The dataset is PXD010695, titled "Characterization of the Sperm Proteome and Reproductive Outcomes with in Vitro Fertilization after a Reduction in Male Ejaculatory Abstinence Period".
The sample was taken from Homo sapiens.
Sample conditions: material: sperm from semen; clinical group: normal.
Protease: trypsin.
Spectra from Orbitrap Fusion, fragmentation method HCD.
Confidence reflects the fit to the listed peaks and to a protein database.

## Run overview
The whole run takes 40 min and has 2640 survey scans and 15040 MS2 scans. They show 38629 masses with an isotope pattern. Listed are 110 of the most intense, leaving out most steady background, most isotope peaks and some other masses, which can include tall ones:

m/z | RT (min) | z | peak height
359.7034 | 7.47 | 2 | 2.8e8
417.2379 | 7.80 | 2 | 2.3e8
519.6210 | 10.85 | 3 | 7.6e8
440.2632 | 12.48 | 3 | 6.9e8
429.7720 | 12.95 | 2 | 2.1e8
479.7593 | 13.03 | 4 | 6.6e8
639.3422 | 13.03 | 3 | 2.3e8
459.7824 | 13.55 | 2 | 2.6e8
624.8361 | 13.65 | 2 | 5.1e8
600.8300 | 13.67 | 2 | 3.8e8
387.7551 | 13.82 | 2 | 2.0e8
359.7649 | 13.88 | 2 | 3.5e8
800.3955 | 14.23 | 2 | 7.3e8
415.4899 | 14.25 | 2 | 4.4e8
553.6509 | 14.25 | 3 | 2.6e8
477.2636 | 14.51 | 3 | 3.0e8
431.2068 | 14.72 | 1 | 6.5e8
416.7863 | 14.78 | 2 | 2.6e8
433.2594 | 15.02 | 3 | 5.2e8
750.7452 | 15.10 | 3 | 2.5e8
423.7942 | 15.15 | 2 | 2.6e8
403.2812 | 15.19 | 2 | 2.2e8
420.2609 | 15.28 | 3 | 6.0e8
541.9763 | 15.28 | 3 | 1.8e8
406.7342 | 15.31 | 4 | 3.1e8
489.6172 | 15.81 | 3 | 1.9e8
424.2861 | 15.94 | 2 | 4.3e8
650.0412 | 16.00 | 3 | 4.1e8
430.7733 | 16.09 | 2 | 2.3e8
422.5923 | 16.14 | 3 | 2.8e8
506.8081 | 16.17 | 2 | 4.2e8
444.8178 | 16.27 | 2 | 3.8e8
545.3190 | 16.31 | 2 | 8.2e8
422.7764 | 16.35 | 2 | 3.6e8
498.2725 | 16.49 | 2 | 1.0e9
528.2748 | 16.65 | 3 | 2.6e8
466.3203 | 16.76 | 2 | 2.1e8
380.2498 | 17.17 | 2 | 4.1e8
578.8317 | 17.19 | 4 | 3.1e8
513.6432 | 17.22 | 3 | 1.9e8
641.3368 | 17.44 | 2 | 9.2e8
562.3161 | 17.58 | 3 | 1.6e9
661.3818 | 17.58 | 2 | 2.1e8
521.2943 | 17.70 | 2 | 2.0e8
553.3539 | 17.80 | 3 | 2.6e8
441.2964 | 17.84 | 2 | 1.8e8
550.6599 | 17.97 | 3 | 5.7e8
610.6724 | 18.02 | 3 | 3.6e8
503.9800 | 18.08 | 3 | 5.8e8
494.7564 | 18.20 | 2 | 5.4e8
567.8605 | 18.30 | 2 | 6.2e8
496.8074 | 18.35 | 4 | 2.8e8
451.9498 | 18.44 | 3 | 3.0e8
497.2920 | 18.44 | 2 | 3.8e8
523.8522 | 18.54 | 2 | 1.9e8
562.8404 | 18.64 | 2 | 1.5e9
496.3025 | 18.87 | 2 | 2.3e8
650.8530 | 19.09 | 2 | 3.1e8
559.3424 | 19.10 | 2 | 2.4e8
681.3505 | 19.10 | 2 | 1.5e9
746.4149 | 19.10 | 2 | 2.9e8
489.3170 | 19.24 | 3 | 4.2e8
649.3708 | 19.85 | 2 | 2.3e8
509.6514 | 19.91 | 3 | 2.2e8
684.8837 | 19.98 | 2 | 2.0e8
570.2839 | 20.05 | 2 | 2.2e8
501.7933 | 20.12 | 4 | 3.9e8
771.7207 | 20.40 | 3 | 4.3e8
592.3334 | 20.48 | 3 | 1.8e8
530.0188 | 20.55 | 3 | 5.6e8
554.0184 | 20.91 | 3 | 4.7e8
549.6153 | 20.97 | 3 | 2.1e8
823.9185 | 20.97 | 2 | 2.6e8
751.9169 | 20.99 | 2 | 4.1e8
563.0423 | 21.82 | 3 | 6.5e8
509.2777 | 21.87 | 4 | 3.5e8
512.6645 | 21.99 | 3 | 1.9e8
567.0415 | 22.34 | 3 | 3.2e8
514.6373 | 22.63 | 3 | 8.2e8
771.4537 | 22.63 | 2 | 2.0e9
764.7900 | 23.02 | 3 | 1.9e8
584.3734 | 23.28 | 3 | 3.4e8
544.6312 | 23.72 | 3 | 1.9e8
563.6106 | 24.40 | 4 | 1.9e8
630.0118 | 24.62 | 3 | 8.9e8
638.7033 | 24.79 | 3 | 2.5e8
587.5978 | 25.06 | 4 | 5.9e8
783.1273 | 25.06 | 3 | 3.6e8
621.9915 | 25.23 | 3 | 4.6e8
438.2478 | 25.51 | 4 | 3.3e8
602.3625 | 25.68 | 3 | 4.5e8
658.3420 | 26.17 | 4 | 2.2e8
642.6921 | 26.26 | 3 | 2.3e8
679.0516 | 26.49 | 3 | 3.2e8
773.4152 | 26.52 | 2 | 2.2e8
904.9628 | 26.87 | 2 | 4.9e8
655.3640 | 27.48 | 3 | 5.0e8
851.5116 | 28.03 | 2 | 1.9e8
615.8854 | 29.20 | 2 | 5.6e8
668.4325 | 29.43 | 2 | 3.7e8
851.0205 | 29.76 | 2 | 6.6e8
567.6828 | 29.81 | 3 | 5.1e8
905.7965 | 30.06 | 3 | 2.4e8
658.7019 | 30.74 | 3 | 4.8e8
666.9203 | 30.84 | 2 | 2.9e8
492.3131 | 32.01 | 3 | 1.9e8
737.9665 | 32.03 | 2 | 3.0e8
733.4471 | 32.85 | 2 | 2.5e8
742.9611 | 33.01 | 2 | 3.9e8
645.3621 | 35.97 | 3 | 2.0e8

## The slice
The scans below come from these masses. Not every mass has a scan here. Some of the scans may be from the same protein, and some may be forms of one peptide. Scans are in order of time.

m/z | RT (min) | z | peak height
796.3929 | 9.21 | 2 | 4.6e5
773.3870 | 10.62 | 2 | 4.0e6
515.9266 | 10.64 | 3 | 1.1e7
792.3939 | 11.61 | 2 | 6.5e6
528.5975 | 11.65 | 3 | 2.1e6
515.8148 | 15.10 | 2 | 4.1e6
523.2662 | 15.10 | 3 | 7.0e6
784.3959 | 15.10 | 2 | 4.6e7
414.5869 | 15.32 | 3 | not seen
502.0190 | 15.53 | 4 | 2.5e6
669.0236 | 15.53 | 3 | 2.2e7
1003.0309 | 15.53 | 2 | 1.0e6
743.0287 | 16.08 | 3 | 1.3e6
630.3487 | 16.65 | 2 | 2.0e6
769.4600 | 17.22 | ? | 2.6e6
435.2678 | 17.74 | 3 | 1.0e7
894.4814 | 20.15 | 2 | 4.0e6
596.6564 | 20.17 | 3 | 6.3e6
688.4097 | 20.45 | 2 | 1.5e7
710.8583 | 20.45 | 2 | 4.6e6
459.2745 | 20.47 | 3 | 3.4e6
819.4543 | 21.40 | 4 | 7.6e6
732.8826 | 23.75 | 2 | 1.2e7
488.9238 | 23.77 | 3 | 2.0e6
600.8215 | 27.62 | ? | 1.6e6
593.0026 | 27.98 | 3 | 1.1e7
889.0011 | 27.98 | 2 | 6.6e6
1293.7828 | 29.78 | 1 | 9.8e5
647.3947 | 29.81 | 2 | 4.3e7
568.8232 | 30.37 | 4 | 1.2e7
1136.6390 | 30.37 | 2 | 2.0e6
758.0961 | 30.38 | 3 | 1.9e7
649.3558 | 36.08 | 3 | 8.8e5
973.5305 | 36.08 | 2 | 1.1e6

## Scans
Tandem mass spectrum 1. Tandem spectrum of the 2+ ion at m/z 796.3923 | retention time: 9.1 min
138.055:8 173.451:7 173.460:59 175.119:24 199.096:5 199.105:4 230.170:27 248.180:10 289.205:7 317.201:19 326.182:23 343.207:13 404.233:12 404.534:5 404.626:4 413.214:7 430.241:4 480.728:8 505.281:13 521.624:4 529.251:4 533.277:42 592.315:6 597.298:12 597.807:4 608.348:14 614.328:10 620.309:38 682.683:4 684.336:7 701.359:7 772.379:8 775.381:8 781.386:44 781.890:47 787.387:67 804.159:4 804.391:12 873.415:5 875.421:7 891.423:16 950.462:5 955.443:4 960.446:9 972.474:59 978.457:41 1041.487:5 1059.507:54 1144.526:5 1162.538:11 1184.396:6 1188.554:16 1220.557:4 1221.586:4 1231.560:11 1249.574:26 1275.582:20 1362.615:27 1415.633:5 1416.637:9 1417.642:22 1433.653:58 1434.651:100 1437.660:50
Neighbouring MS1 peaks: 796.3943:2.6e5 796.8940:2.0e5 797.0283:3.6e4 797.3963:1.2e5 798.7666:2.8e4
Assigned peaks:
* 175.12 = y1
* 343.21 = y3
* 430.24 = y4
* 614.33 = y6
* 701.36 = y7
* 875.42 = y9
* 972.47 = y10
* 1059.51 = y11
* 1188.55 = y12
* 1275.58 = y13
* 317.20 = b1
* 404.23 = b2
* 533.28 = b3
* 620.31 = b4
* 804.39 = b6
* 891.42 = b7
* 978.46 = b8
* 1162.54 = b10
* 1249.57 = b11
* 326.18 = y3-NH3
* 413.21 = y4-NH3
* 597.30 = y6-NH3
* 684.34 = y7-NH3
* 955.44 = y10-NH3
* 1041.49 = y11-H2O
* 873.42 = b7-H2O
* 960.45 = b8-H2O
* 1144.53 = b10-H2O
* 1231.56 = b11-H2O
* 289.21 = a1
* 505.28 = a3
* 592.32 = a4
* 950.46 = a8
* 1221.59 = a11
* 787.39 = precursor-H2O++
* 230.17 = cleaved tag
Assignment: [TMT6plex]-SSESPSSSPSSPAR - 99%
Protein: Protein DOP1B (DOP1B, Q9Y3R5)

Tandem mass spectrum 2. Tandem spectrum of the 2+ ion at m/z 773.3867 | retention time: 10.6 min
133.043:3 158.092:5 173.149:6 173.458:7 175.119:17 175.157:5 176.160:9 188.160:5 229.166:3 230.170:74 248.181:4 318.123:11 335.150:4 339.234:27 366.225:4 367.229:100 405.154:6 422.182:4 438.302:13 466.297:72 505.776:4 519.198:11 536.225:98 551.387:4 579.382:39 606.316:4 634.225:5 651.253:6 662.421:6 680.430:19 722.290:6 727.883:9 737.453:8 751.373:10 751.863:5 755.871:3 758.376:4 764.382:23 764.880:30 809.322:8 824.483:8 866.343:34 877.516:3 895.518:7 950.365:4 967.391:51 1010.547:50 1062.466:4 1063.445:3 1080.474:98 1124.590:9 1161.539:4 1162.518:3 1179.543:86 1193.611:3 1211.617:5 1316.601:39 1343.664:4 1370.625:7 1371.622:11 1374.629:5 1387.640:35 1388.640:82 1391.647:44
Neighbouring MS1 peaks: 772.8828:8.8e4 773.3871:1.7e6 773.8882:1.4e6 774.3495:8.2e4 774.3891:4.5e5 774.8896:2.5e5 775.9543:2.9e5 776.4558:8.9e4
Assigned peaks:
* 175.12 = y1
* 335.15 = y2
* 422.18 = y3
* 536.23 = y4
* 651.25 = y5
* 722.29 = y6
* 809.32 = y7
* 866.34 = y8
* 967.39 = y9
* 1080.47 = y10
* 1179.54 = y11
* 367.23 = b1
* 466.30 = b2
* 579.38 = b3
* 680.43 = b4
* 737.45 = b5
* 824.48 = b6
* 895.52 = b7
* 1010.55 = b8
* 505.78 = b8++
* 1124.59 = b9
* 1211.62 = b10
* 606.32 = b10++
* 158.09 = y1-NH3
* 318.12 = y2-NH3
* 405.15 = y3-NH3
* 519.20 = y4-NH3
* 634.23 = y5-NH3
* 950.37 = y9-NH3
* 1062.47 = y10-H2O
* 1063.45 = y10-NH3
* 1161.54 = y11-H2O
* 1162.52 = y11-NH3
* 662.42 = b4-H2O
* 877.52 = b7-H2O
* 1193.61 = b10-H2O
* 339.23 = a1
* 438.30 = a2
* 551.39 = a3
* 764.38 = precursor-H2O++
* 764.88 = precursor-NH3++
* 133.04 = imm(C(cam))
* 230.17 = cleaved tag
Assignment: [TMT6plex]-HVLTGSADNSC[Carbamidomethyl]R - 99%
Protein: Eukaryotic translation initiation factor 3 subunit I (EIF3I, Q13347)

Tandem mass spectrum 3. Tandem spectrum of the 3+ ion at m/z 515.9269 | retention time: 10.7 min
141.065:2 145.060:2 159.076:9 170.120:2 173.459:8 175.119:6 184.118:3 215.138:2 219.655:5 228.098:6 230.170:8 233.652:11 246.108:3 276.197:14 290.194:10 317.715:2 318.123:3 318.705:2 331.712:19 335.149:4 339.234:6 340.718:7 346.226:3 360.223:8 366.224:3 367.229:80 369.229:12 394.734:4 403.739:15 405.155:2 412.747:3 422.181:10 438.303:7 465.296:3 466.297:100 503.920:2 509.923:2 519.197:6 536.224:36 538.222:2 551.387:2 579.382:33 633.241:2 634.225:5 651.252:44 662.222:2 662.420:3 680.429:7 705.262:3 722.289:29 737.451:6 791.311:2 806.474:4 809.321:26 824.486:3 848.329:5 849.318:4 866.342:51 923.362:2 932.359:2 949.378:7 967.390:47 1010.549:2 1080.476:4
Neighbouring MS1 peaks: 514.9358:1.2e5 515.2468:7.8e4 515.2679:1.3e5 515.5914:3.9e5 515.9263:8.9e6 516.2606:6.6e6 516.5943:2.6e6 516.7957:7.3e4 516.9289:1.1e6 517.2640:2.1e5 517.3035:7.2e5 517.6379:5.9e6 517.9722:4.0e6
The same neutral mass as scan 2, in a different charge state and at about the same time. Shared peaks include that scan's y3, y4, y5, y6, y7, y8, y9 and y10.
Assigned peaks:
* 175.12 = y1
* 335.15 = y2
* 422.18 = y3
* 536.22 = y4
* 651.25 = y5
* 722.29 = y6
* 809.32 = y7
* 866.34 = y8
* 967.39 = y9
* 1080.48 = y10
* 367.23 = b1
* 184.12 = b1++
* 466.30 = b2
* 233.65 = b2++
* 579.38 = b3
* 290.19 = b3++
* 680.43 = b4
* 340.72 = b4++
* 737.45 = b5
* 369.23 = b5++
* 824.49 = b6
* 412.75 = b6++
* 1010.55 = b8
* 318.12 = y2-NH3
* 405.16 = y3-NH3
* 519.20 = y4-NH3
* 633.24 = y5-H2O
* 634.23 = y5-NH3
* 705.26 = y6-NH3
* 791.31 = y7-H2O
* 848.33 = y8-H2O
* 849.32 = y8-NH3
* 949.38 = y9-H2O
* 662.42 = b4-H2O
* 331.71 = b4-H2O++
* 360.22 = b5-H2O++
* 806.47 = b6-H2O
* 403.74 = b6-H2O++
* 339.23 = a1
* 438.30 = a2
* 551.39 = a3
* 509.92 = precursor-H2O+++
* 141.07 = internal TG-H2O
* 145.06 = internal GS
* 159.08 = internal TG
* 215.14 = internal LT
* 228.10 = internal TGS-H2O
* 246.11 = internal TGS
* 230.17 = cleaved tag
Assignment: [TMT6plex]-HVLTGSADNSC[Carbamidomethyl]R - 99%
Protein: Eukaryotic translation initiation factor 3 subunit I (EIF3I, Q13347)

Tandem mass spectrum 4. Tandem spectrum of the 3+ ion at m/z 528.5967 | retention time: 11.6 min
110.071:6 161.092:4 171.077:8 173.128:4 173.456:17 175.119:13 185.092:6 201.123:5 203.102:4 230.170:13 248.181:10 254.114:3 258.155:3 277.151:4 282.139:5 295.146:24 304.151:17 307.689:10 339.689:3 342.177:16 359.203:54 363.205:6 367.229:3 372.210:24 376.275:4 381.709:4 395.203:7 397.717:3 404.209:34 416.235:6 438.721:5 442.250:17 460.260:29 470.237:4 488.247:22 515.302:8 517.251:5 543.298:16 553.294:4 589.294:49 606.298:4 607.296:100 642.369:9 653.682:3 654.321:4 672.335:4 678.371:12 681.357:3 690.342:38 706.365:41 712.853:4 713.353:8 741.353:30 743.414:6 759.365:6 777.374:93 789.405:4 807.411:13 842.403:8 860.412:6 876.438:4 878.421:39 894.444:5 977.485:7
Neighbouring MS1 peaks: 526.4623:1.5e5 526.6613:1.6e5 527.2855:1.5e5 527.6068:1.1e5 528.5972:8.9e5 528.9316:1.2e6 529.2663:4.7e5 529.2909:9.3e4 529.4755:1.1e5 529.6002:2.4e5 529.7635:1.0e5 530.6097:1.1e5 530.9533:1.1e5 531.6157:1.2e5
Assigned peaks:
* 175.12 = y1
* 359.20 = y3
* 488.25 = y4
* 589.29 = y5
* 690.34 = y6
* 777.37 = y7
* 878.42 = y8
* 977.49 = y9
* 460.26 = b2
* 607.30 = b3
* 706.37 = b4
* 807.41 = b5
* 894.44 = b6
* 342.18 = y3-NH3
* 470.24 = y4-H2O
* 672.34 = y6-H2O
* 759.37 = y7-H2O
* 860.41 = y8-H2O
* 442.25 = b2-H2O
* 543.30 = b3-CH4SO
* 642.37 = b4-CH4SO
* 743.41 = b5-CH4SO
* 789.41 = b5-H2O
* 876.44 = b6-H2O
* 678.37 = a4
* 173.13 = internal VT-CO
* 185.09 = internal PS
* 201.12 = internal VT
* 203.10 = internal TT
* 230.17 = cleaved tag
Assignment: [TMT6plex]-ETM[Oxidation]VTSTTEPSR - 99%
Protein: Glucosidase 2 subunit beta (PRKCSH, P14314)

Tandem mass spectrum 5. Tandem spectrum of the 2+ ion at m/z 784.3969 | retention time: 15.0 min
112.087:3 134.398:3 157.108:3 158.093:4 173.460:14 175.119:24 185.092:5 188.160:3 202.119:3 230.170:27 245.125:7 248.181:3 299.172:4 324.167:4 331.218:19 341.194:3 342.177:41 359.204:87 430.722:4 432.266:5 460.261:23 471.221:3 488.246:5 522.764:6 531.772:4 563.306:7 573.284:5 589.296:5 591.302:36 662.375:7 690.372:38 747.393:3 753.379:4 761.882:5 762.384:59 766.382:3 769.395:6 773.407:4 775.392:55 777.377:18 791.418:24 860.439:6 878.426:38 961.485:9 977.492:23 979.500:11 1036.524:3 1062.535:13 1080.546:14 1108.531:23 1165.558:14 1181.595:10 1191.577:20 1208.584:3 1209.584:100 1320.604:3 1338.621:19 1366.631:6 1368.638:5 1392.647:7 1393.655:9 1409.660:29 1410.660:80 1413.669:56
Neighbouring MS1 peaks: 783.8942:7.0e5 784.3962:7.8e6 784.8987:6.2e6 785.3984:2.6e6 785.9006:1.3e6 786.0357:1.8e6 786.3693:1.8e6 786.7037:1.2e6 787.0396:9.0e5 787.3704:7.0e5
Against scan 4, the neutral mass is about 15.99 Da lighter. Shared peaks include that scan's b2, y1, y3, y4, y5, y7, y8 and y9. Moved by the same mass: that scan's b3 to 591.30, b4 to 690.37, b5 to 791.42.
Assigned peaks:
* 175.12 = y1
* 359.20 = y3
* 488.25 = y4
* 589.30 = y5
* 777.38 = y7
* 878.43 = y8
* 977.49 = y9
* 1108.53 = y10
* 460.26 = b2
* 591.30 = b3
* 690.37 = b4
* 791.42 = b5
* 979.50 = b7
* 1080.55 = b8
* 1209.58 = b9
* 157.11 = y1-H2O
* 158.09 = y1-NH3
* 245.13 = y2-NH3
* 341.19 = y3-H2O
* 342.18 = y3-NH3
* 471.22 = y4-NH3
* 773.41 = b5-H2O
* 860.44 = b6-H2O
* 961.49 = b7-H2O
* 1062.54 = b8-H2O
* 1191.58 = b9-H2O
* 331.22 = a1
* 432.27 = a2
* 563.31 = a3
* 662.38 = a4
* 1181.60 = a9
* 775.39 = precursor-H2O++
* 185.09 = internal PS
* 112.09 = imm(R-NH3)
* 230.17 = cleaved tag
Assignment: [TMT6plex]-ETMVTSTTEPSR - 98%
Protein: Glucosidase 2 subunit beta (PRKCSH, P14314)

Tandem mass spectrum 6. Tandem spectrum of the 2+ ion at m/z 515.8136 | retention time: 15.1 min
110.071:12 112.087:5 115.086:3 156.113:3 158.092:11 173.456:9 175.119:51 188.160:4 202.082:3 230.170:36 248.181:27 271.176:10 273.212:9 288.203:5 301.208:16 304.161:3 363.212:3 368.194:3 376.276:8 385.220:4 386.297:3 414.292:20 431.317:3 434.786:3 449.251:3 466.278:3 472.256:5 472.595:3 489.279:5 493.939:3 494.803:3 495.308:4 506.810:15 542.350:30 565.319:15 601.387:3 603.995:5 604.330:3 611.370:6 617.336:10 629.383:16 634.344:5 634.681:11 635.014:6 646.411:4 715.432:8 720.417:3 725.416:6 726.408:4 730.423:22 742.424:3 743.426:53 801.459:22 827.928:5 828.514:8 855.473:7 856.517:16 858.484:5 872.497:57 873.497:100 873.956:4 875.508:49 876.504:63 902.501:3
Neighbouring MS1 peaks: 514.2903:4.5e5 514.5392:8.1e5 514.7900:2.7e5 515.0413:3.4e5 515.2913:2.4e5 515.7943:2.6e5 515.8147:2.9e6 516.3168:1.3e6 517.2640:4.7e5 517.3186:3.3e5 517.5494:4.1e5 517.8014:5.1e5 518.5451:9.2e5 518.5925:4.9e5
Assigned peaks:
* 175.12 = y1
* 288.20 = y2
* 489.28 = y4
* 617.34 = y5
* 730.42 = y6
* 301.21 = b1
* 414.29 = b2
* 542.35 = b3
* 629.38 = b4
* 743.43 = b5
* 856.52 = b6
* 158.09 = y1-NH3
* 271.18 = y2-NH3
* 385.22 = y3-NH3
* 472.26 = y4-NH3
* 611.37 = b4-H2O
* 725.42 = b5-H2O
* 273.21 = a1
* 386.30 = a2
* 601.39 = a4
* 715.43 = a5
* 828.51 = a6
* 506.81 = precursor-H2O++
* 112.09 = imm(R-NH3)
* 230.17 = cleaved tag
Assignment: [TMT6plex]-ALQSNLR - 99%
Protein: Protein DOP1B (DOP1B, Q9Y3R5)

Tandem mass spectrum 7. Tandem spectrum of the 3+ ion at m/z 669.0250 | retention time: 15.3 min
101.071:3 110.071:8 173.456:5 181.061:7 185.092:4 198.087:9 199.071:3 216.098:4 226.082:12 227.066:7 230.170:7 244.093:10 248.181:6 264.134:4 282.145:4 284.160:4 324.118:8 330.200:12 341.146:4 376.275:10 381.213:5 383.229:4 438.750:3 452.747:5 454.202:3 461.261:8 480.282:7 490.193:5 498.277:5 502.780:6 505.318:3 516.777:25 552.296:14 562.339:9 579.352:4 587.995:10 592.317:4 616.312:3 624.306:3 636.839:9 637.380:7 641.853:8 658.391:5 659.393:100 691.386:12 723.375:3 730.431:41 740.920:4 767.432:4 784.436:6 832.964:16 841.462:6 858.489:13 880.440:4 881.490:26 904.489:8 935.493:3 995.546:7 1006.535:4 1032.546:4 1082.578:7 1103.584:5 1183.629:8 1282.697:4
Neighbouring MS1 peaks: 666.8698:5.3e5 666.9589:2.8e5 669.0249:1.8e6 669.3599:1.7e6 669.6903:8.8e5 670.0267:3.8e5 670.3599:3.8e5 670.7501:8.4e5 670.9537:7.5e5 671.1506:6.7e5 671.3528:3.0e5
Assigned peaks:
* 376.28 = y1
* 505.32 = y2
* 562.34 = y3
* 659.39 = y4
* 330.20 = y4++
* 730.43 = y5
* 858.49 = y6
* 995.55 = y7
* 498.28 = y7++
* 1082.58 = y8
* 1183.63 = y9
* 592.32 = y9++
* 1282.70 = y10
* 641.85 = y10++
* 691.39 = y11++
* 740.92 = y12++
* 784.44 = y13++
* 832.96 = y14++
* 881.49 = y15++
* 588.00 = y15+++
* 244.09 = b2
* 341.15 = b3
* 841.46 = y6-NH3
* 226.08 = b2-H2O
* 227.07 = b2-NH3
* 324.12 = b3-NH3
* 101.07 = a1
* 216.10 = a2
* 185.09 = internal PS
* 264.13 = internal PPS-H2O
* 282.15 = internal PPS
* 284.16 = internal PSV
* 381.21 = internal PPSV
* 383.23 = internal PSVV
* 454.20 = internal TSHQ
* 480.28 = internal PPSVV
* 579.35 = internal PPSVVV
* 110.07 = imm(H)
* 230.17 = cleaved tag
Assignment: QDPPSVVVTSHQAPGEK[TMT6plex] - 99%
Protein: Zinc-alpha-2-glycoprotein (AZGP1, P25311)

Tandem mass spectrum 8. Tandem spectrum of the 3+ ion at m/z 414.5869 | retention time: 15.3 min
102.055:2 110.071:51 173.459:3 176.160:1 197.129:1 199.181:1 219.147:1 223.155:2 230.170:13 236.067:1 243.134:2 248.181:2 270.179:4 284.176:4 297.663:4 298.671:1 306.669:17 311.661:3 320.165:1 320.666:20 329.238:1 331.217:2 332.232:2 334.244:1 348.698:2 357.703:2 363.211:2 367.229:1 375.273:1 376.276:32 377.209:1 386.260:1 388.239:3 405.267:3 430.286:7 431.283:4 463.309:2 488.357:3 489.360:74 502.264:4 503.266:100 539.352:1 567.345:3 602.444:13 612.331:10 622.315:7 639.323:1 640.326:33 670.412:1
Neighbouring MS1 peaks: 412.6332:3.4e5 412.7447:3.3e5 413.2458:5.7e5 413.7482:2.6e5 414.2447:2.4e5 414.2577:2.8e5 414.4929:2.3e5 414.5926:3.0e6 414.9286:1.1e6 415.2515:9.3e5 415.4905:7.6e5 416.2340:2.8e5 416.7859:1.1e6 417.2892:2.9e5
Assigned peaks: no assignments
Assignment: unknown

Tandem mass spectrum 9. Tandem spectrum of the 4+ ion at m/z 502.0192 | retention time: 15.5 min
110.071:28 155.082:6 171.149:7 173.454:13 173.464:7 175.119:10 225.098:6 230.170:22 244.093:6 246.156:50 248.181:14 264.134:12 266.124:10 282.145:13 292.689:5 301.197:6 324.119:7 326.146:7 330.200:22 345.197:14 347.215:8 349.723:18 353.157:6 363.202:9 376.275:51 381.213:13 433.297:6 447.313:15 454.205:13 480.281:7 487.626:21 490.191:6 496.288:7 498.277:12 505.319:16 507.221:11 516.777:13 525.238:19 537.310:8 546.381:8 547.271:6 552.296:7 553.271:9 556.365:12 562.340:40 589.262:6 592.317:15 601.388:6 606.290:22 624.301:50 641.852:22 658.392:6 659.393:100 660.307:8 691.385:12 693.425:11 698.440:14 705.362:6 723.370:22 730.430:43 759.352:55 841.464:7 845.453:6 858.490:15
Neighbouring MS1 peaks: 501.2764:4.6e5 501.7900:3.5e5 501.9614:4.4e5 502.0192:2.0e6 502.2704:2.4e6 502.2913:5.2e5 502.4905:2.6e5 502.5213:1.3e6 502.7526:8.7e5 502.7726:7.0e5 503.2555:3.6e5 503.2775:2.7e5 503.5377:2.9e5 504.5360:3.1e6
Same neutral mass as scan 7, in a different charge state and at about the same time. The peaks in common include that scan's y4, y4++, y5, y6, y7++, y9++, y10++ and y11++.
Assigned peaks:
* 376.28 = y1
* 505.32 = y2
* 562.34 = y3
* 659.39 = y4
* 330.20 = y4++
* 730.43 = y5
* 858.49 = y6
* 498.28 = y7++
* 592.32 = y9++
* 641.85 = y10++
* 691.39 = y11++
* 244.09 = b2
* 624.30 = b6
* 723.37 = b7
* 841.46 = y6-NH3
* 324.12 = b3-NH3
* 507.22 = b5-H2O
* 606.29 = b6-H2O
* 705.36 = b7-H2O
* 155.08 = internal PG
* 225.10 = internal SH
* 264.13 = internal PPS-H2O
* 266.12 = internal HQ
* 282.15 = internal PPS
* 326.15 = internal TSH
* 353.16 = internal SHQ
* 381.21 = internal PPSV
* 454.21 = internal TSHQ
* 480.28 = internal PPSVV
* 110.07 = imm(H)
* 230.17 = cleaved tag
Assignment: QDPPSVVVTSHQAPGEK[TMT6plex] - 99%
Protein: Zinc-alpha-2-glycoprotein (AZGP1, P25311)

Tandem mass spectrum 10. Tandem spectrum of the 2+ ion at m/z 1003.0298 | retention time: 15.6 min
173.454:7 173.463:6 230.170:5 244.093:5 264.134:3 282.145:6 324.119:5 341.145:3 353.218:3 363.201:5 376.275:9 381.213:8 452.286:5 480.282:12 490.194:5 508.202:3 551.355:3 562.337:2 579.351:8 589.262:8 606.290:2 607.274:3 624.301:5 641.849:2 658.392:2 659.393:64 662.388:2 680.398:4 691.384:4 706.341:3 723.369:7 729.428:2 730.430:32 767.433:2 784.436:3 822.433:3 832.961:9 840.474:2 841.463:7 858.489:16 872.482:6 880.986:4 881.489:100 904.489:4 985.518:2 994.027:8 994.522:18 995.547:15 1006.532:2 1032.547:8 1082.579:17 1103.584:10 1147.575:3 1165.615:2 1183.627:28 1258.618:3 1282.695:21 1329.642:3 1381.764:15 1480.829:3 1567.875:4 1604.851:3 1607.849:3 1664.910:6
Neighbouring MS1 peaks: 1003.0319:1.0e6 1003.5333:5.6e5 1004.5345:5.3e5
The same neutral mass as scan 9, in a different charge state and at about the same time. Shared peaks include scan 9's b7, y1, y3, y4, y5, y6, y10++ and y11++.
Assigned peaks:
* 376.28 = y1
* 562.34 = y3
* 659.39 = y4
* 730.43 = y5
* 858.49 = y6
* 995.55 = y7
* 1082.58 = y8
* 1183.63 = y9
* 1282.70 = y10
* 641.85 = y10++
* 1381.76 = y11
* 691.38 = y11++
* 1480.83 = y12
* 1567.88 = y13
* 784.44 = y13++
* 1664.91 = y14
* 832.96 = y14++
* 881.49 = y15++
* 244.09 = b2
* 341.15 = b3
* 624.30 = b6
* 723.37 = b7
* 822.43 = b8
* 1147.58 = b11
* 840.47 = y6-H2O
* 841.46 = y6-NH3
* 1165.62 = y9-H2O
* 872.48 = y15-H2O++
* 324.12 = b3-NH3
* 508.20 = b5-NH3
* 606.29 = b6-H2O
* 607.27 = b6-NH3
* 706.34 = b7-NH3
* 1329.64 = b13-NH3
* 994.03 = precursor-H2O++
* 994.52 = precursor-NH3++
* 264.13 = internal PPS-H2O
* 282.15 = internal PPS
* 381.21 = internal PPSV
* 480.28 = internal PPSVV
* 579.35 = internal PPSVVV
* 230.17 = cleaved tag
Assignment: QDPPSVVVTSHQAPGEK[TMT6plex] - 99%
Protein: Zinc-alpha-2-glycoprotein (AZGP1, P25311)

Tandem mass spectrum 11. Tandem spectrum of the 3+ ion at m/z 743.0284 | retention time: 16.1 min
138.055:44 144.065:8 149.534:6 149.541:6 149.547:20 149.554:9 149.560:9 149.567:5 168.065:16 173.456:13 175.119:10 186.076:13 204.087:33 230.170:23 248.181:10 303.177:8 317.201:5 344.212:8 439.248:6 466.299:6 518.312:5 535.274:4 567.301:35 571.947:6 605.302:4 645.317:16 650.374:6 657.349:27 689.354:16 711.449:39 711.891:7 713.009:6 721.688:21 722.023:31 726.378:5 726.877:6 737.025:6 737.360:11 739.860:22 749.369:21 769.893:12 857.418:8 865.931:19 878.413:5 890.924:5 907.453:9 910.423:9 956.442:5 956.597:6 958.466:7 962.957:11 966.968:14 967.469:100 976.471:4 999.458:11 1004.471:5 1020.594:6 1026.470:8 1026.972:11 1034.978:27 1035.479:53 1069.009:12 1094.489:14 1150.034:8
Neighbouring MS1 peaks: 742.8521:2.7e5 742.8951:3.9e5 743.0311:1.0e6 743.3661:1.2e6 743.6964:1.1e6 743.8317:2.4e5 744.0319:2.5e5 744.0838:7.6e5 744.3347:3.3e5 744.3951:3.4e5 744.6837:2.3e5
Assigned peaks:
* 175.12 = y1
* 303.18 = y3
* 567.30 = y8++
* 739.86 = y11++
* 317.20 = b1
* 535.27 = b3
* 749.37 = b5
* 878.41 = b6
* 1094.49 = b8
* 726.38 = b9++
* 769.89 = b10++
* 962.96 = b13++
* 737.03 = precursor-H2O+++
* 737.36 = precursor-NH3+++
* 230.17 = cleaved tag
* 726.88 = b9++ M+1
Assignment: [TMT6plex]-SMSVDETDK[TMT6plex]SPC[Carbamidomethyl]EAGR - 99%
Protein: Cordon-bleu protein-like 1 (COBLL1, Q53SF7)

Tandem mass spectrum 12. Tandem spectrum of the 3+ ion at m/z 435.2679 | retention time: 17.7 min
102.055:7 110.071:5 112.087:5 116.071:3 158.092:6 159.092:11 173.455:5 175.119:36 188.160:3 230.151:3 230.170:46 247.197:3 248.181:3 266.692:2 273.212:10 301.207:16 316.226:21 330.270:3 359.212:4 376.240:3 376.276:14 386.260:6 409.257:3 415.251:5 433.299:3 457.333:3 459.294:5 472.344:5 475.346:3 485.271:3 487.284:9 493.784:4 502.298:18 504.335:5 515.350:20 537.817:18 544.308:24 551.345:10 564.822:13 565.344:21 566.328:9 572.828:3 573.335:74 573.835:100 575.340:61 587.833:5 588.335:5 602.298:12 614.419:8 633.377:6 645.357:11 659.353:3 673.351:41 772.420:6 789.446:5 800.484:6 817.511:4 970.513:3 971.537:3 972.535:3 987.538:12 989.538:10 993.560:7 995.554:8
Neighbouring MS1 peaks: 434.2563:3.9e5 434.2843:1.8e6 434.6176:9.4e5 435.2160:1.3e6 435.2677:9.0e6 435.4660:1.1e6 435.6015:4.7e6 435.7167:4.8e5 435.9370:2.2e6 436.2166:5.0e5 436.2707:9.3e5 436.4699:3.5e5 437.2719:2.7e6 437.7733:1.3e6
Assigned peaks:
* 175.12 = y1
* 266.69 = y2++
* 316.23 = y3++
* 817.51 = y5
* 409.26 = y5++
* 502.30 = y6++
* 301.21 = b1
* 487.28 = b2
* 544.31 = b3
* 673.35 = b4
* 772.42 = b5
* 565.34 = b6++
* 158.09 = y1-NH3
* 515.35 = y2-NH3
* 614.42 = y3-NH3
* 800.48 = y5-NH3
* 493.78 = y6-NH3++
* 273.21 = a1
* 459.29 = a2
* 645.36 = a4
* 102.06 = imm(E)
* 112.09 = imm(R-NH3)
* 159.09 = imm(W)
* 230.17 = cleaved tag
Assignment: [TMT6plex]-AWGEVK[TMT6plex]R - 99%
Protein: Glutamate carboxypeptidase 2 (FOLH1, Q04609)

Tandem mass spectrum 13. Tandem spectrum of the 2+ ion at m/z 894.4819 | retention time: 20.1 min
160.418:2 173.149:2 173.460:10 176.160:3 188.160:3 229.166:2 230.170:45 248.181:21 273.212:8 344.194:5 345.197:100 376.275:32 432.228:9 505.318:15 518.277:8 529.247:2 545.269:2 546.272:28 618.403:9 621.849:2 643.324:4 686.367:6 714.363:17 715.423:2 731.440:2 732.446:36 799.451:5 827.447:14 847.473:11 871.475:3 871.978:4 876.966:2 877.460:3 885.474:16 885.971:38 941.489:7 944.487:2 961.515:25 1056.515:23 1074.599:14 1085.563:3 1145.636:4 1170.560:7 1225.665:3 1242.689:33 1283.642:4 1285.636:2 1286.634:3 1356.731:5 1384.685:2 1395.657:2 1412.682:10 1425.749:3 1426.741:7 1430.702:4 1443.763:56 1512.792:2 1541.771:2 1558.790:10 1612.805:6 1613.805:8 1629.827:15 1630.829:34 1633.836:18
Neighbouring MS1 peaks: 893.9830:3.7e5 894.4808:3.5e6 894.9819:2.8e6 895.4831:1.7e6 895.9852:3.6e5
Assigned peaks:
* 376.28 = y1
* 505.32 = y2
* 618.40 = y3
* 732.45 = y4
* 847.47 = y5
* 961.52 = y6
* 1074.60 = y7
* 1145.64 = y8
* 1242.69 = y9
* 621.85 = y9++
* 1356.73 = y10
* 1443.76 = y11
* 345.20 = b1
* 432.23 = b2
* 546.27 = b3
* 643.32 = b4
* 714.36 = b5
* 827.45 = b6
* 941.49 = b7
* 1056.52 = b8
* 1170.56 = b9
* 1283.64 = b10
* 1412.68 = b11
* 715.42 = y4-NH3
* 944.49 = y6-NH3
* 1225.67 = y9-NH3
* 1425.75 = y11-H2O
* 1426.74 = y11-NH3
* 529.25 = b3-NH3
* 1395.66 = b11-NH3
* 518.28 = a3
* 686.37 = a5
* 799.45 = a6
* 1384.69 = a11
* 885.47 = precursor-H2O++
* 885.97 = precursor-NH3++
* 230.17 = cleaved tag
Assignment: [TMT6plex]-N[Deamidated]SNPALNDNLEK[TMT6plex] - 99%
Protein: Chloride intracellular channel protein 1 (CLIC1, O00299)

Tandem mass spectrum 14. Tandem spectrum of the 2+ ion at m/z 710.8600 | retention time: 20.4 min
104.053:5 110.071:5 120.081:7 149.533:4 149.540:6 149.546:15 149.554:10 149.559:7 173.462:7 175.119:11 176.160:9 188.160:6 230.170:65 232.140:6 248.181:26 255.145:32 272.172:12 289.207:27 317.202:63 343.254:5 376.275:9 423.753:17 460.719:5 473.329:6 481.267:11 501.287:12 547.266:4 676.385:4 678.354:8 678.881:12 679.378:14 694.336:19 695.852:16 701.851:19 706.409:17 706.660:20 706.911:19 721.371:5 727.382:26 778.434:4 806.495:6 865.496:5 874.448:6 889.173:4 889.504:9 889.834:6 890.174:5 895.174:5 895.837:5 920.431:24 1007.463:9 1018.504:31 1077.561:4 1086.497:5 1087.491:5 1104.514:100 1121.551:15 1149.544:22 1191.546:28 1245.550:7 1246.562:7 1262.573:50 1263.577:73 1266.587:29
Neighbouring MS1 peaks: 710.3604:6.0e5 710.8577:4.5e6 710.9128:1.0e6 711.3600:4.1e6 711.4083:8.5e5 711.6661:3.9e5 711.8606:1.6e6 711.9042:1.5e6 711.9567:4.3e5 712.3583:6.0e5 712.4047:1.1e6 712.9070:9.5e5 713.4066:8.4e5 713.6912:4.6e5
Assigned peaks:
* 175.12 = y1
* 272.17 = y2
* 547.27 = y5
* 694.34 = y6
* 920.43 = y8
* 460.72 = y8++
* 1007.46 = y9
* 1104.51 = y10
* 317.20 = b1
* 501.29 = b3
* 727.38 = b5
* 874.45 = b6
* 1018.50 = b8
* 1149.54 = b9
* 255.15 = y2-NH3
* 1086.50 = y10-H2O
* 1087.49 = y10-NH3
* 289.21 = a1
* 1121.55 = a9
* 701.85 = precursor-H2O++
* 104.05 = imm(M)
* 120.08 = imm(F)
* 230.17 = cleaved tag
Assignment: [TMT6plex]-SPSPEFSGMPR - 99%
Protein: Glutamate carboxypeptidase 2 (FOLH1, Q04609) (or a close relative)

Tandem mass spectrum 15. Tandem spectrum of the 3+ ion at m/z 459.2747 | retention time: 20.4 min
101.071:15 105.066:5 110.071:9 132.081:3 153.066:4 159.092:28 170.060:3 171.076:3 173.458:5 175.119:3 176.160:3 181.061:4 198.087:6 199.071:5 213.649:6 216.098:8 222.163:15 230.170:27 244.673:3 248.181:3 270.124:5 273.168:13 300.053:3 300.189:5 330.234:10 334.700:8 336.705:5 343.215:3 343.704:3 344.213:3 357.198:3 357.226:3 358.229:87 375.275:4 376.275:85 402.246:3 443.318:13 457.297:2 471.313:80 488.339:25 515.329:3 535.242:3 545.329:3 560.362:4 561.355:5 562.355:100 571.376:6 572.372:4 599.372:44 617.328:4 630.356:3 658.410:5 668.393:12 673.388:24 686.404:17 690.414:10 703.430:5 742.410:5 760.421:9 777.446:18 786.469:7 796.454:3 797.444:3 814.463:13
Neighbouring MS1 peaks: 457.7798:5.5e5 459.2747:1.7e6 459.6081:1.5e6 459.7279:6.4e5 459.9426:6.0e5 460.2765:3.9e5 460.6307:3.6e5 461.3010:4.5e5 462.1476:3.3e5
Assigned peaks:
* 376.28 = y1
* 562.36 = y2
* 690.41 = y3
* 777.45 = y4
* 358.23 = b1
* 471.31 = b2
* 599.37 = b3
* 686.40 = b4
* 814.46 = b5
* 545.33 = y2-NH3
* 273.17 = y2-NH3++
* 673.39 = y3-NH3
* 760.42 = y4-NH3
* 668.39 = b4-H2O
* 796.45 = b5-H2O
* 330.23 = a1
* 443.32 = a2
* 571.38 = a3
* 658.41 = a4
* 786.47 = a5
* 198.09 = internal QS-H2O
* 216.10 = internal QS
* 101.07 = imm(Q)
* 159.09 = imm(W)
* 230.17 = cleaved tag
Assignment: [TMT6plex]-QIQSQWK[TMT6plex] - 99%
Protein: Glutamate carboxypeptidase 2 (FOLH1, Q04609)

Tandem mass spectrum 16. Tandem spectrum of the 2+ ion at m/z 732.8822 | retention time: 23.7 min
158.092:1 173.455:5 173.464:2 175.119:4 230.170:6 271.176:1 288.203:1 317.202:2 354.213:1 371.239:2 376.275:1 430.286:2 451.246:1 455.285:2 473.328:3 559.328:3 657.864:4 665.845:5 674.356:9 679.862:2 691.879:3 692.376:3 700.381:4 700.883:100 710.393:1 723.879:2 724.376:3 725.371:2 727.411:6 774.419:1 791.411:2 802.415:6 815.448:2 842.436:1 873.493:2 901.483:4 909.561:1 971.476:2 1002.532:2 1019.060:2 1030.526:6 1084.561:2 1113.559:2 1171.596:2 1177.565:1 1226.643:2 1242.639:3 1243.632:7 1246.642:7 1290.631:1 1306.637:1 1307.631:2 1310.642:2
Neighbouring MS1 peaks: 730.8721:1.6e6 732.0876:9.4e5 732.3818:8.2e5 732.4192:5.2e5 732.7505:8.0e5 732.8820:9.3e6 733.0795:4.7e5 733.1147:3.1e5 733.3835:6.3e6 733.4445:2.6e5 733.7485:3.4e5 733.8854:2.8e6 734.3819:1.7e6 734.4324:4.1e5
Assigned peaks:
* 175.12 = y1
* 288.20 = y2
* 791.41 = y6
* 317.20 = b1
* 430.29 = b2
* 559.33 = b3
* 674.36 = b4
* 802.42 = b5
* 901.48 = b6
* 1030.53 = b7
* 1177.57 = b8
* 158.09 = y1-NH3
* 271.18 = y2-NH3
* 371.24 = y3-CH4SO
* 727.41 = y6-CH4SO
* 842.44 = y7-CH4SO
* 971.48 = y8-CH4SO
* 1084.56 = y9-CH4SO
* 1113.56 = b8-CH4SO
* 1226.64 = b9-CH4SO
* 774.42 = a5
* 873.49 = a6
* 1002.53 = a7
* 700.88 = precursor-CH4SO++
* 723.88 = precursor-H2O++
* 230.17 = cleaved tag
* 724.38 = precursor-H2O++ M+1
Assignment: [TMT6plex]-SLEDQVEM[Oxidation]LR - 99%
Protein: Glucosidase 2 subunit beta (PRKCSH, P14314)

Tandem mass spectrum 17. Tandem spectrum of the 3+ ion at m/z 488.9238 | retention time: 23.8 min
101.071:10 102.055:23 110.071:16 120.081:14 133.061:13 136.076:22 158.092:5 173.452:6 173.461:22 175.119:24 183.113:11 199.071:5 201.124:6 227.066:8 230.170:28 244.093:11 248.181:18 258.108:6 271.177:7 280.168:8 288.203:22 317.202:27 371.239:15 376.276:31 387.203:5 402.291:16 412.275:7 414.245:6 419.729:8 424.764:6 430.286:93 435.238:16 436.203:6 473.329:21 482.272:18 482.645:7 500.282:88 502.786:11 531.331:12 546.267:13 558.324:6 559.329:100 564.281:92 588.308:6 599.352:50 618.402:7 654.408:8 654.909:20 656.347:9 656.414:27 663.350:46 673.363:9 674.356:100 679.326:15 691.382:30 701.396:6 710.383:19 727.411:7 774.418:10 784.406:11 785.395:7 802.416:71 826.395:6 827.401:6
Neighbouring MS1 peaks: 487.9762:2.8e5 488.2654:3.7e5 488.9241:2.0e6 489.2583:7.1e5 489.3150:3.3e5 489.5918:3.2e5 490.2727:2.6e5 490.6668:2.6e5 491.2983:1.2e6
The same neutral mass as scan 16, at another charge and at about the same time. Shared peaks include scan 16's b1, b2, b3, b4, b5, y1 and y2.
Assigned peaks:
* 175.12 = y1
* 288.20 = y2
* 435.24 = y3
* 564.28 = y4
* 663.35 = y5
* 317.20 = b1
* 430.29 = b2
* 559.33 = b3
* 674.36 = b4
* 802.42 = b5
* 158.09 = y1-NH3
* 271.18 = y2-NH3
* 371.24 = y3-CH4SO
* 500.28 = y4-CH4SO
* 546.27 = y4-H2O
* 599.35 = y5-CH4SO
* 727.41 = y6-CH4SO
* 387.20 = y6-H2O++
* 412.28 = b2-H2O
* 656.35 = b4-H2O
* 784.41 = b5-H2O
* 785.40 = b5-NH3
* 402.29 = a2
* 531.33 = a3
* 774.42 = a5
* 244.09 = internal DQ
* 101.07 = imm(Q)
* 102.06 = imm(E)
* 230.17 = cleaved tag
Assignment: [TMT6plex]-SLEDQVEM[Oxidation]LR - 99%
Protein: Glucosidase 2 subunit beta (PRKCSH, P14314)

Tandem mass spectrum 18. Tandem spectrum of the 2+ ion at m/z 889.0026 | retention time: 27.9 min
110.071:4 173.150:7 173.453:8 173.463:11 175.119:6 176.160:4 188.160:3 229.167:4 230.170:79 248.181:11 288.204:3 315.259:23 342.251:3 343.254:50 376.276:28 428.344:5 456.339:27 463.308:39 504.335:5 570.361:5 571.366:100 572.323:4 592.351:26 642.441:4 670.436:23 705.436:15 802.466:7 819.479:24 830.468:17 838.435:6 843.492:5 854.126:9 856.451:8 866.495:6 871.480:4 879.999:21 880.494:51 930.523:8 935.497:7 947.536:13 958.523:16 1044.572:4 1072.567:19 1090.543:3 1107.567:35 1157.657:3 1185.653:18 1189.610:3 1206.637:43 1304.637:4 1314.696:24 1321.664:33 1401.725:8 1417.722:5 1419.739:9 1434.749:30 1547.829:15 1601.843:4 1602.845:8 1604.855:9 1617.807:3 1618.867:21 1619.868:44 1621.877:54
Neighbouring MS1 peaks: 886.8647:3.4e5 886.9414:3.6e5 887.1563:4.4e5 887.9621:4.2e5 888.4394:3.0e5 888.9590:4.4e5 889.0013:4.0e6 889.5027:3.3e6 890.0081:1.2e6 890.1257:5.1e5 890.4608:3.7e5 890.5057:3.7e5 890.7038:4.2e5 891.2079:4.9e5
Assigned peaks:
* 376.28 = y1
* 463.31 = y2
* 592.35 = y3
* 705.44 = y4
* 819.48 = y5
* 947.54 = y6
* 1107.57 = y7
* 1206.64 = y8
* 1321.66 = y9
* 1434.75 = y10
* 343.25 = b1
* 456.34 = b2
* 571.37 = b3
* 670.44 = b4
* 830.47 = b5
* 958.52 = b6
* 1072.57 = b7
* 1185.65 = b8
* 1314.70 = b9
* 1401.73 = b10
* 1090.54 = y7-NH3
* 1189.61 = y8-NH3
* 1304.64 = y9-NH3
* 1417.72 = y10-NH3
* 315.26 = a1
* 428.34 = a2
* 642.44 = a4
* 802.47 = a5
* 930.52 = a6
* 1044.57 = a7
* 1157.66 = a8
* 880.00 = precursor-H2O++
* 880.49 = precursor-NH3++
* 230.17 = cleaved tag
Assignment: [TMT6plex]-LLDVC[Carbamidomethyl]QNLESK[TMT6plex] - 99%
Protein: Izumo sperm-egg fusion protein 3 (IZUMO3, Q5VZ72)

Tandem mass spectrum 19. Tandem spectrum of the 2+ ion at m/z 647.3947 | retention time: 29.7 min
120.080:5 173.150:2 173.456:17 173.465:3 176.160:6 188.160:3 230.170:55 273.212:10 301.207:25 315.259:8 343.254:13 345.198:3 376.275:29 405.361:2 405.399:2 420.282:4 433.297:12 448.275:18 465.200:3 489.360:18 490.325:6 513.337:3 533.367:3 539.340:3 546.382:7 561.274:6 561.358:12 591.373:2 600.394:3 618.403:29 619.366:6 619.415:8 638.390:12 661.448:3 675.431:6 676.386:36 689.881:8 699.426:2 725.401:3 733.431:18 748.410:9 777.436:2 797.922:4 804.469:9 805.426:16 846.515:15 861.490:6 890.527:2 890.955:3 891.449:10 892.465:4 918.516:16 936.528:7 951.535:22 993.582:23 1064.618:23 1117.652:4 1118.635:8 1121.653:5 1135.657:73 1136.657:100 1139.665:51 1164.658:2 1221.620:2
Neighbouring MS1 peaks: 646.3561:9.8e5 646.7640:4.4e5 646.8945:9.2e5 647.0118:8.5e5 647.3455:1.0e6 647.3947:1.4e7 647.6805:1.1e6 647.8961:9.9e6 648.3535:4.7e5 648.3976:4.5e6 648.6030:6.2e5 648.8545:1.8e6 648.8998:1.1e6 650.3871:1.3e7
Assigned peaks:
* 376.28 = y1
* 489.36 = y2
* 618.40 = y3
* 733.43 = y4
* 846.52 = y5
* 993.58 = y6
* 301.21 = b1
* 448.28 = b2
* 561.36 = b3
* 676.39 = b4
* 805.43 = b5
* 918.52 = b6
* 600.39 = y3-H2O
* 273.21 = a1
* 420.28 = a2
* 533.37 = a3
* 777.44 = a5
* 638.39 = precursor-H2O++
* 120.08 = imm(F)
* 230.17 = cleaved tag
Assignment: [TMT6plex]-AFLDELK[TMT6plex] - 99%
Protein: Glutamate carboxypeptidase 2 (FOLH1, Q04609)

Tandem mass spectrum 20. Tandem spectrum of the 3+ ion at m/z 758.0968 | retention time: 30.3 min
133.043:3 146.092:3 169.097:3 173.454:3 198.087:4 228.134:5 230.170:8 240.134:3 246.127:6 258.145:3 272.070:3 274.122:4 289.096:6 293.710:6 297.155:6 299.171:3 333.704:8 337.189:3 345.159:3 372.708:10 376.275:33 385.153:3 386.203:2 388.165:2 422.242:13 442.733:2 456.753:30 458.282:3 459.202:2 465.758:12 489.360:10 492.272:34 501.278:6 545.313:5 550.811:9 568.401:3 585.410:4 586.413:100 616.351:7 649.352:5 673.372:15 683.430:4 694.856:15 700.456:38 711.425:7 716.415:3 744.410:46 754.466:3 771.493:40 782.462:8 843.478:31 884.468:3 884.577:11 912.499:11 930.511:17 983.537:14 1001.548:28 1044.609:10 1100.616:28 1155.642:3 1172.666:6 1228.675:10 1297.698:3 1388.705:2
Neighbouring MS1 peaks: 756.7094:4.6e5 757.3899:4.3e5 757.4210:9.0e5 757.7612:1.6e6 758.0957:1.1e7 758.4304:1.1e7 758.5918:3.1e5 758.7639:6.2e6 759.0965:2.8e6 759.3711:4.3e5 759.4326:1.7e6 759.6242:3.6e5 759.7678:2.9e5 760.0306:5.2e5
Assigned peaks:
* 376.28 = y1
* 489.36 = y2
* 586.41 = y3
* 293.71 = y3++
* 700.46 = y4
* 771.49 = y5
* 884.58 = y6
* 1044.61 = y7
* 1172.67 = y8
* 458.28 = b2
* 545.31 = b3
* 616.35 = b4
* 673.37 = b5
* 744.41 = b6
* 843.48 = b7
* 930.51 = b8
* 1001.55 = b9
* 1100.62 = b10
* 1228.68 = b11
* 1388.71 = b12
* 568.40 = y3-H2O
* 683.43 = y4-NH3
* 754.47 = y5-NH3
* 1155.64 = y8-NH3
* 912.50 = b8-H2O
* 983.54 = b9-H2O
* 716.42 = a6
* 228.13 = internal VQ
* 240.13 = internal AVS-H2O
* 246.13 = internal C[Carbamidomethyl]I-CO
* 258.15 = internal AVS
* 274.12 = internal C[Carbamidomethyl]I
* 289.10 = internal QC[Carbamidomethyl]
* 299.17 = internal AVQ
* 345.16 = internal C[Carbamidomethyl]IA
* 386.20 = internal SAVQ
* 388.17 = internal VQC[Carbamidomethyl]
* 459.20 = internal AVQC[Carbamidomethyl]
* 133.04 = imm(C(cam))
* 230.17 = cleaved tag
Assignment: [TMT6plex]-DLSAGAVSAVQC[Carbamidomethyl]IANPIK[TMT6plex] - 99%
Protein: Isoaspartyl peptidase/L-asparaginase (ASRGL1, Q7L266)

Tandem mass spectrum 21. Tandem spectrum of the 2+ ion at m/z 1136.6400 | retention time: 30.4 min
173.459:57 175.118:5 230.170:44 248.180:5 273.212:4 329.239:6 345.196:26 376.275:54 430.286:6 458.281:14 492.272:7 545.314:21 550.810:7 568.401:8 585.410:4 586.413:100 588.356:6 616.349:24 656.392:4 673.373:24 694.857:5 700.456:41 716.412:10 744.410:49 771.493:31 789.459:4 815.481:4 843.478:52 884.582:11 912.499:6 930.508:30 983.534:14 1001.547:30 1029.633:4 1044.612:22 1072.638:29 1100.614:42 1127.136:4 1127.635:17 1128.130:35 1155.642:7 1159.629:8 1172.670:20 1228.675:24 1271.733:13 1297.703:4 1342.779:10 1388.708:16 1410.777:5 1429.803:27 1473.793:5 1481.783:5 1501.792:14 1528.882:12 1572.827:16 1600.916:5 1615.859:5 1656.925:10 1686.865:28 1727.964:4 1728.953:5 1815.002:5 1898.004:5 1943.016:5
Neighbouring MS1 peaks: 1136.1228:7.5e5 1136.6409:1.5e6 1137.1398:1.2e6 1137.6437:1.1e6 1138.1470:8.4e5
Same neutral mass as scan 20, in a different charge state and at about the same time. Shared peaks include that scan's b12, y1, y3, y4, y5, y6, y7 and y8.
Assigned peaks:
* 376.28 = y1
* 586.41 = y3
* 700.46 = y4
* 771.49 = y5
* 884.58 = y6
* 1044.61 = y7
* 1172.67 = y8
* 1271.73 = y9
* 1342.78 = y10
* 1429.80 = y11
* 1528.88 = y12
* 1656.93 = y14
* 1727.96 = y15
* 1815.00 = y16
* 345.20 = b1
* 458.28 = b2
* 545.31 = b3
* 616.35 = b4
* 673.37 = b5
* 744.41 = b6
* 843.48 = b7
* 930.51 = b8
* 1001.55 = b9
* 1100.61 = b10
* 1228.68 = b11
* 1388.71 = b12
* 1501.79 = b13
* 1572.83 = b14
* 1686.87 = b15
* 568.40 = y3-H2O
* 1155.64 = y8-NH3
* 912.50 = b8-H2O
* 983.53 = b9-H2O
* 430.29 = a2
* 588.36 = a4
* 716.41 = a6
* 815.48 = a7
* 1473.79 = a13
* 1127.64 = precursor-H2O++
* 1128.13 = precursor-NH3++
* 230.17 = cleaved tag
Assignment: [TMT6plex]-DLSAGAVSAVQC[Carbamidomethyl]IANPIK[TMT6plex] - 99%
Protein: Isoaspartyl peptidase/L-asparaginase (ASRGL1, Q7L266)

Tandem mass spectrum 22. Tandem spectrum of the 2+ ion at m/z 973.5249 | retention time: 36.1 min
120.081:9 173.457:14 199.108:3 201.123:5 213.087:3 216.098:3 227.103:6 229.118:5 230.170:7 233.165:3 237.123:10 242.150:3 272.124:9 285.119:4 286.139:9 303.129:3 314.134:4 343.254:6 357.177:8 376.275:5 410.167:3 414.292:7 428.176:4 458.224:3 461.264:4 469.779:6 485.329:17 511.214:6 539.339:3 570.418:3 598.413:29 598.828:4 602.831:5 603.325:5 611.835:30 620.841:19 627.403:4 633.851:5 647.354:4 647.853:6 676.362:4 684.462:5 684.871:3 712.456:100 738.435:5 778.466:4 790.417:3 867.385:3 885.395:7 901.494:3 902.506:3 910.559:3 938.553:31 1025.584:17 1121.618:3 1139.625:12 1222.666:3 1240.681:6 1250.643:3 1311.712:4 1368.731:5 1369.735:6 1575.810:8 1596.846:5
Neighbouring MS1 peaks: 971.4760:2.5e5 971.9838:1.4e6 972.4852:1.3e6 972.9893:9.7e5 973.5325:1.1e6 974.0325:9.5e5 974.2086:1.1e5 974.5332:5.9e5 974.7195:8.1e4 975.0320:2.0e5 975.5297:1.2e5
Assigned peaks:
* 237.12 = y2
* 343.25 = b1
* 414.29 = b2
* 485.33 = b3
* 598.41 = b4
* 712.46 = b5
* 938.55 = b7
* 1025.58 = b8
* 1139.63 = b9
* 1240.68 = b10
* 1311.71 = b11
* 1368.73 = b12
* 1596.85 = b14
* 1121.62 = b9-H2O
* 1222.67 = b10-H2O
* 570.42 = a4
* 684.46 = a5
* 910.56 = a7
* 199.11 = internal PE-CO
* 201.12 = internal LD-CO
* 216.10 = internal NT
* 227.10 = internal PE
* 229.12 = internal LD
* 242.15 = internal AGL
* 285.12 = internal SNT-H2O
* 286.14 = internal GLD
* 303.13 = internal SNT
* 314.13 = internal PES
* 357.18 = internal AGLD
* 428.18 = internal NPES
* 120.08 = imm(F)
* 230.17 = cleaved tag
* 1369.74 = b12 M+1
Assignment: [TMT6plex]-LAALNPESNTAGLDIFA - 99%
Protein: Chloride intracellular channel protein 1 (CLIC1, O00299)

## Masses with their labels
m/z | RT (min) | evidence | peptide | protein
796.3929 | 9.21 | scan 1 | [TMT6plex]-SSESPSSSPSSPAR | DOP1B
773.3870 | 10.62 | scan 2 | [TMT6plex]-HVLTGSADNSC[Carbamidomethyl]R | EIF3I
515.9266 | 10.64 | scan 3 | [TMT6plex]-HVLTGSADNSC[Carbamidomethyl]R | EIF3I
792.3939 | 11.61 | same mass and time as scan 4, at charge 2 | [TMT6plex]-ETM[Oxidation]VTSTTEPSR | PRKCSH
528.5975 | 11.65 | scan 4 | [TMT6plex]-ETM[Oxidation]VTSTTEPSR | PRKCSH
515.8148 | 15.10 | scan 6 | [TMT6plex]-ALQSNLR | DOP1B
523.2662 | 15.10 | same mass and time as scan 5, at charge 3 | [TMT6plex]-ETMVTSTTEPSR | PRKCSH
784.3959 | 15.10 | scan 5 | [TMT6plex]-ETMVTSTTEPSR | PRKCSH
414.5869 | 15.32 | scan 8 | unassigned | -
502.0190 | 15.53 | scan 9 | QDPPSVVVTSHQAPGEK[TMT6plex] | AZGP1
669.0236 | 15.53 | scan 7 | QDPPSVVVTSHQAPGEK[TMT6plex] | AZGP1
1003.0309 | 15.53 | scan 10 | QDPPSVVVTSHQAPGEK[TMT6plex] | AZGP1
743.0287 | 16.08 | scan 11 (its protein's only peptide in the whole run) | [TMT6plex]-SMSVDETDK[TMT6plex]SPC[Carbamidomethyl]EAGR | COBLL1 (rests on one peptide)
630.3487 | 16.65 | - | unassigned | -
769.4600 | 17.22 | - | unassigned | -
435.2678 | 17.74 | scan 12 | [TMT6plex]-AWGEVK[TMT6plex]R | FOLH1
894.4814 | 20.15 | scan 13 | [TMT6plex]-N[Deamidated]SNPALNDNLEK[TMT6plex] | CLIC1
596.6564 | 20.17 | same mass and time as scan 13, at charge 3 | [TMT6plex]-N[Deamidated]SNPALNDNLEK[TMT6plex] | CLIC1
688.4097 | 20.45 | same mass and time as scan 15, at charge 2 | [TMT6plex]-QIQSQWK[TMT6plex] | FOLH1
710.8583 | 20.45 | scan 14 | [TMT6plex]-SPSPEFSGMPR | FOLH1 (or a close relative)
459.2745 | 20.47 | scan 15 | [TMT6plex]-QIQSQWK[TMT6plex] | FOLH1
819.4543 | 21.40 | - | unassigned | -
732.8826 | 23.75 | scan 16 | [TMT6plex]-SLEDQVEM[Oxidation]LR | PRKCSH
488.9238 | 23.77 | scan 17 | [TMT6plex]-SLEDQVEM[Oxidation]LR | PRKCSH
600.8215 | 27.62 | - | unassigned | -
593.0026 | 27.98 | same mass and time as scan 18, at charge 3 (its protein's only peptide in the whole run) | [TMT6plex]-LLDVC[Carbamidomethyl]QNLESK[TMT6plex] | IZUMO3 (rests on one peptide)
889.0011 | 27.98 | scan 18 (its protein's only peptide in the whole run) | [TMT6plex]-LLDVC[Carbamidomethyl]QNLESK[TMT6plex] | IZUMO3 (rests on one peptide)
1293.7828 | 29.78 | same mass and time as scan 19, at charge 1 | [TMT6plex]-AFLDELK[TMT6plex] | FOLH1
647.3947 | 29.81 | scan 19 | [TMT6plex]-AFLDELK[TMT6plex] | FOLH1
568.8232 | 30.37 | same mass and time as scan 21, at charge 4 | [TMT6plex]-DLSAGAVSAVQC[Carbamidomethyl]IANPIK[TMT6plex] | ASRGL1
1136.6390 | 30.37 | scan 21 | [TMT6plex]-DLSAGAVSAVQC[Carbamidomethyl]IANPIK[TMT6plex] | ASRGL1
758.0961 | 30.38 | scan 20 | [TMT6plex]-DLSAGAVSAVQC[Carbamidomethyl]IANPIK[TMT6plex] | ASRGL1
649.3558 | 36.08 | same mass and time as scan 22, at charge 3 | [TMT6plex]-LAALNPESNTAGLDIFA | CLIC1
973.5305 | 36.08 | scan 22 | [TMT6plex]-LAALNPESNTAGLDIFA | CLIC1

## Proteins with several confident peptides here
- Scans 1 and 6: 2 peptides of Protein DOP1B (DOP1B, Q9Y3R5). These scans cover residues 47-53 and 711-724 of its 2298 residues.
- Scans 4, 5, 16 and 17: 2 peptides of Glucosidase 2 subunit beta (PRKCSH, P14314). These scans cover residues 168-177 and 488-499 of its 528 residues.
- Scans 12, 14, 15 and 19: 4 peptides of Glutamate carboxypeptidase 2 (FOLH1, Q04609). These scans cover residues 60-66, 95-101, 501-511 and 724-730 of its 750 residues. 1 of the peptides could also come from a close relative.
- Scans 13 and 22: 2 peptides of Chloride intracellular channel protein 1 (CLIC1, O00299). These scans cover residues 96-112 and 120-131 of its 241 residues.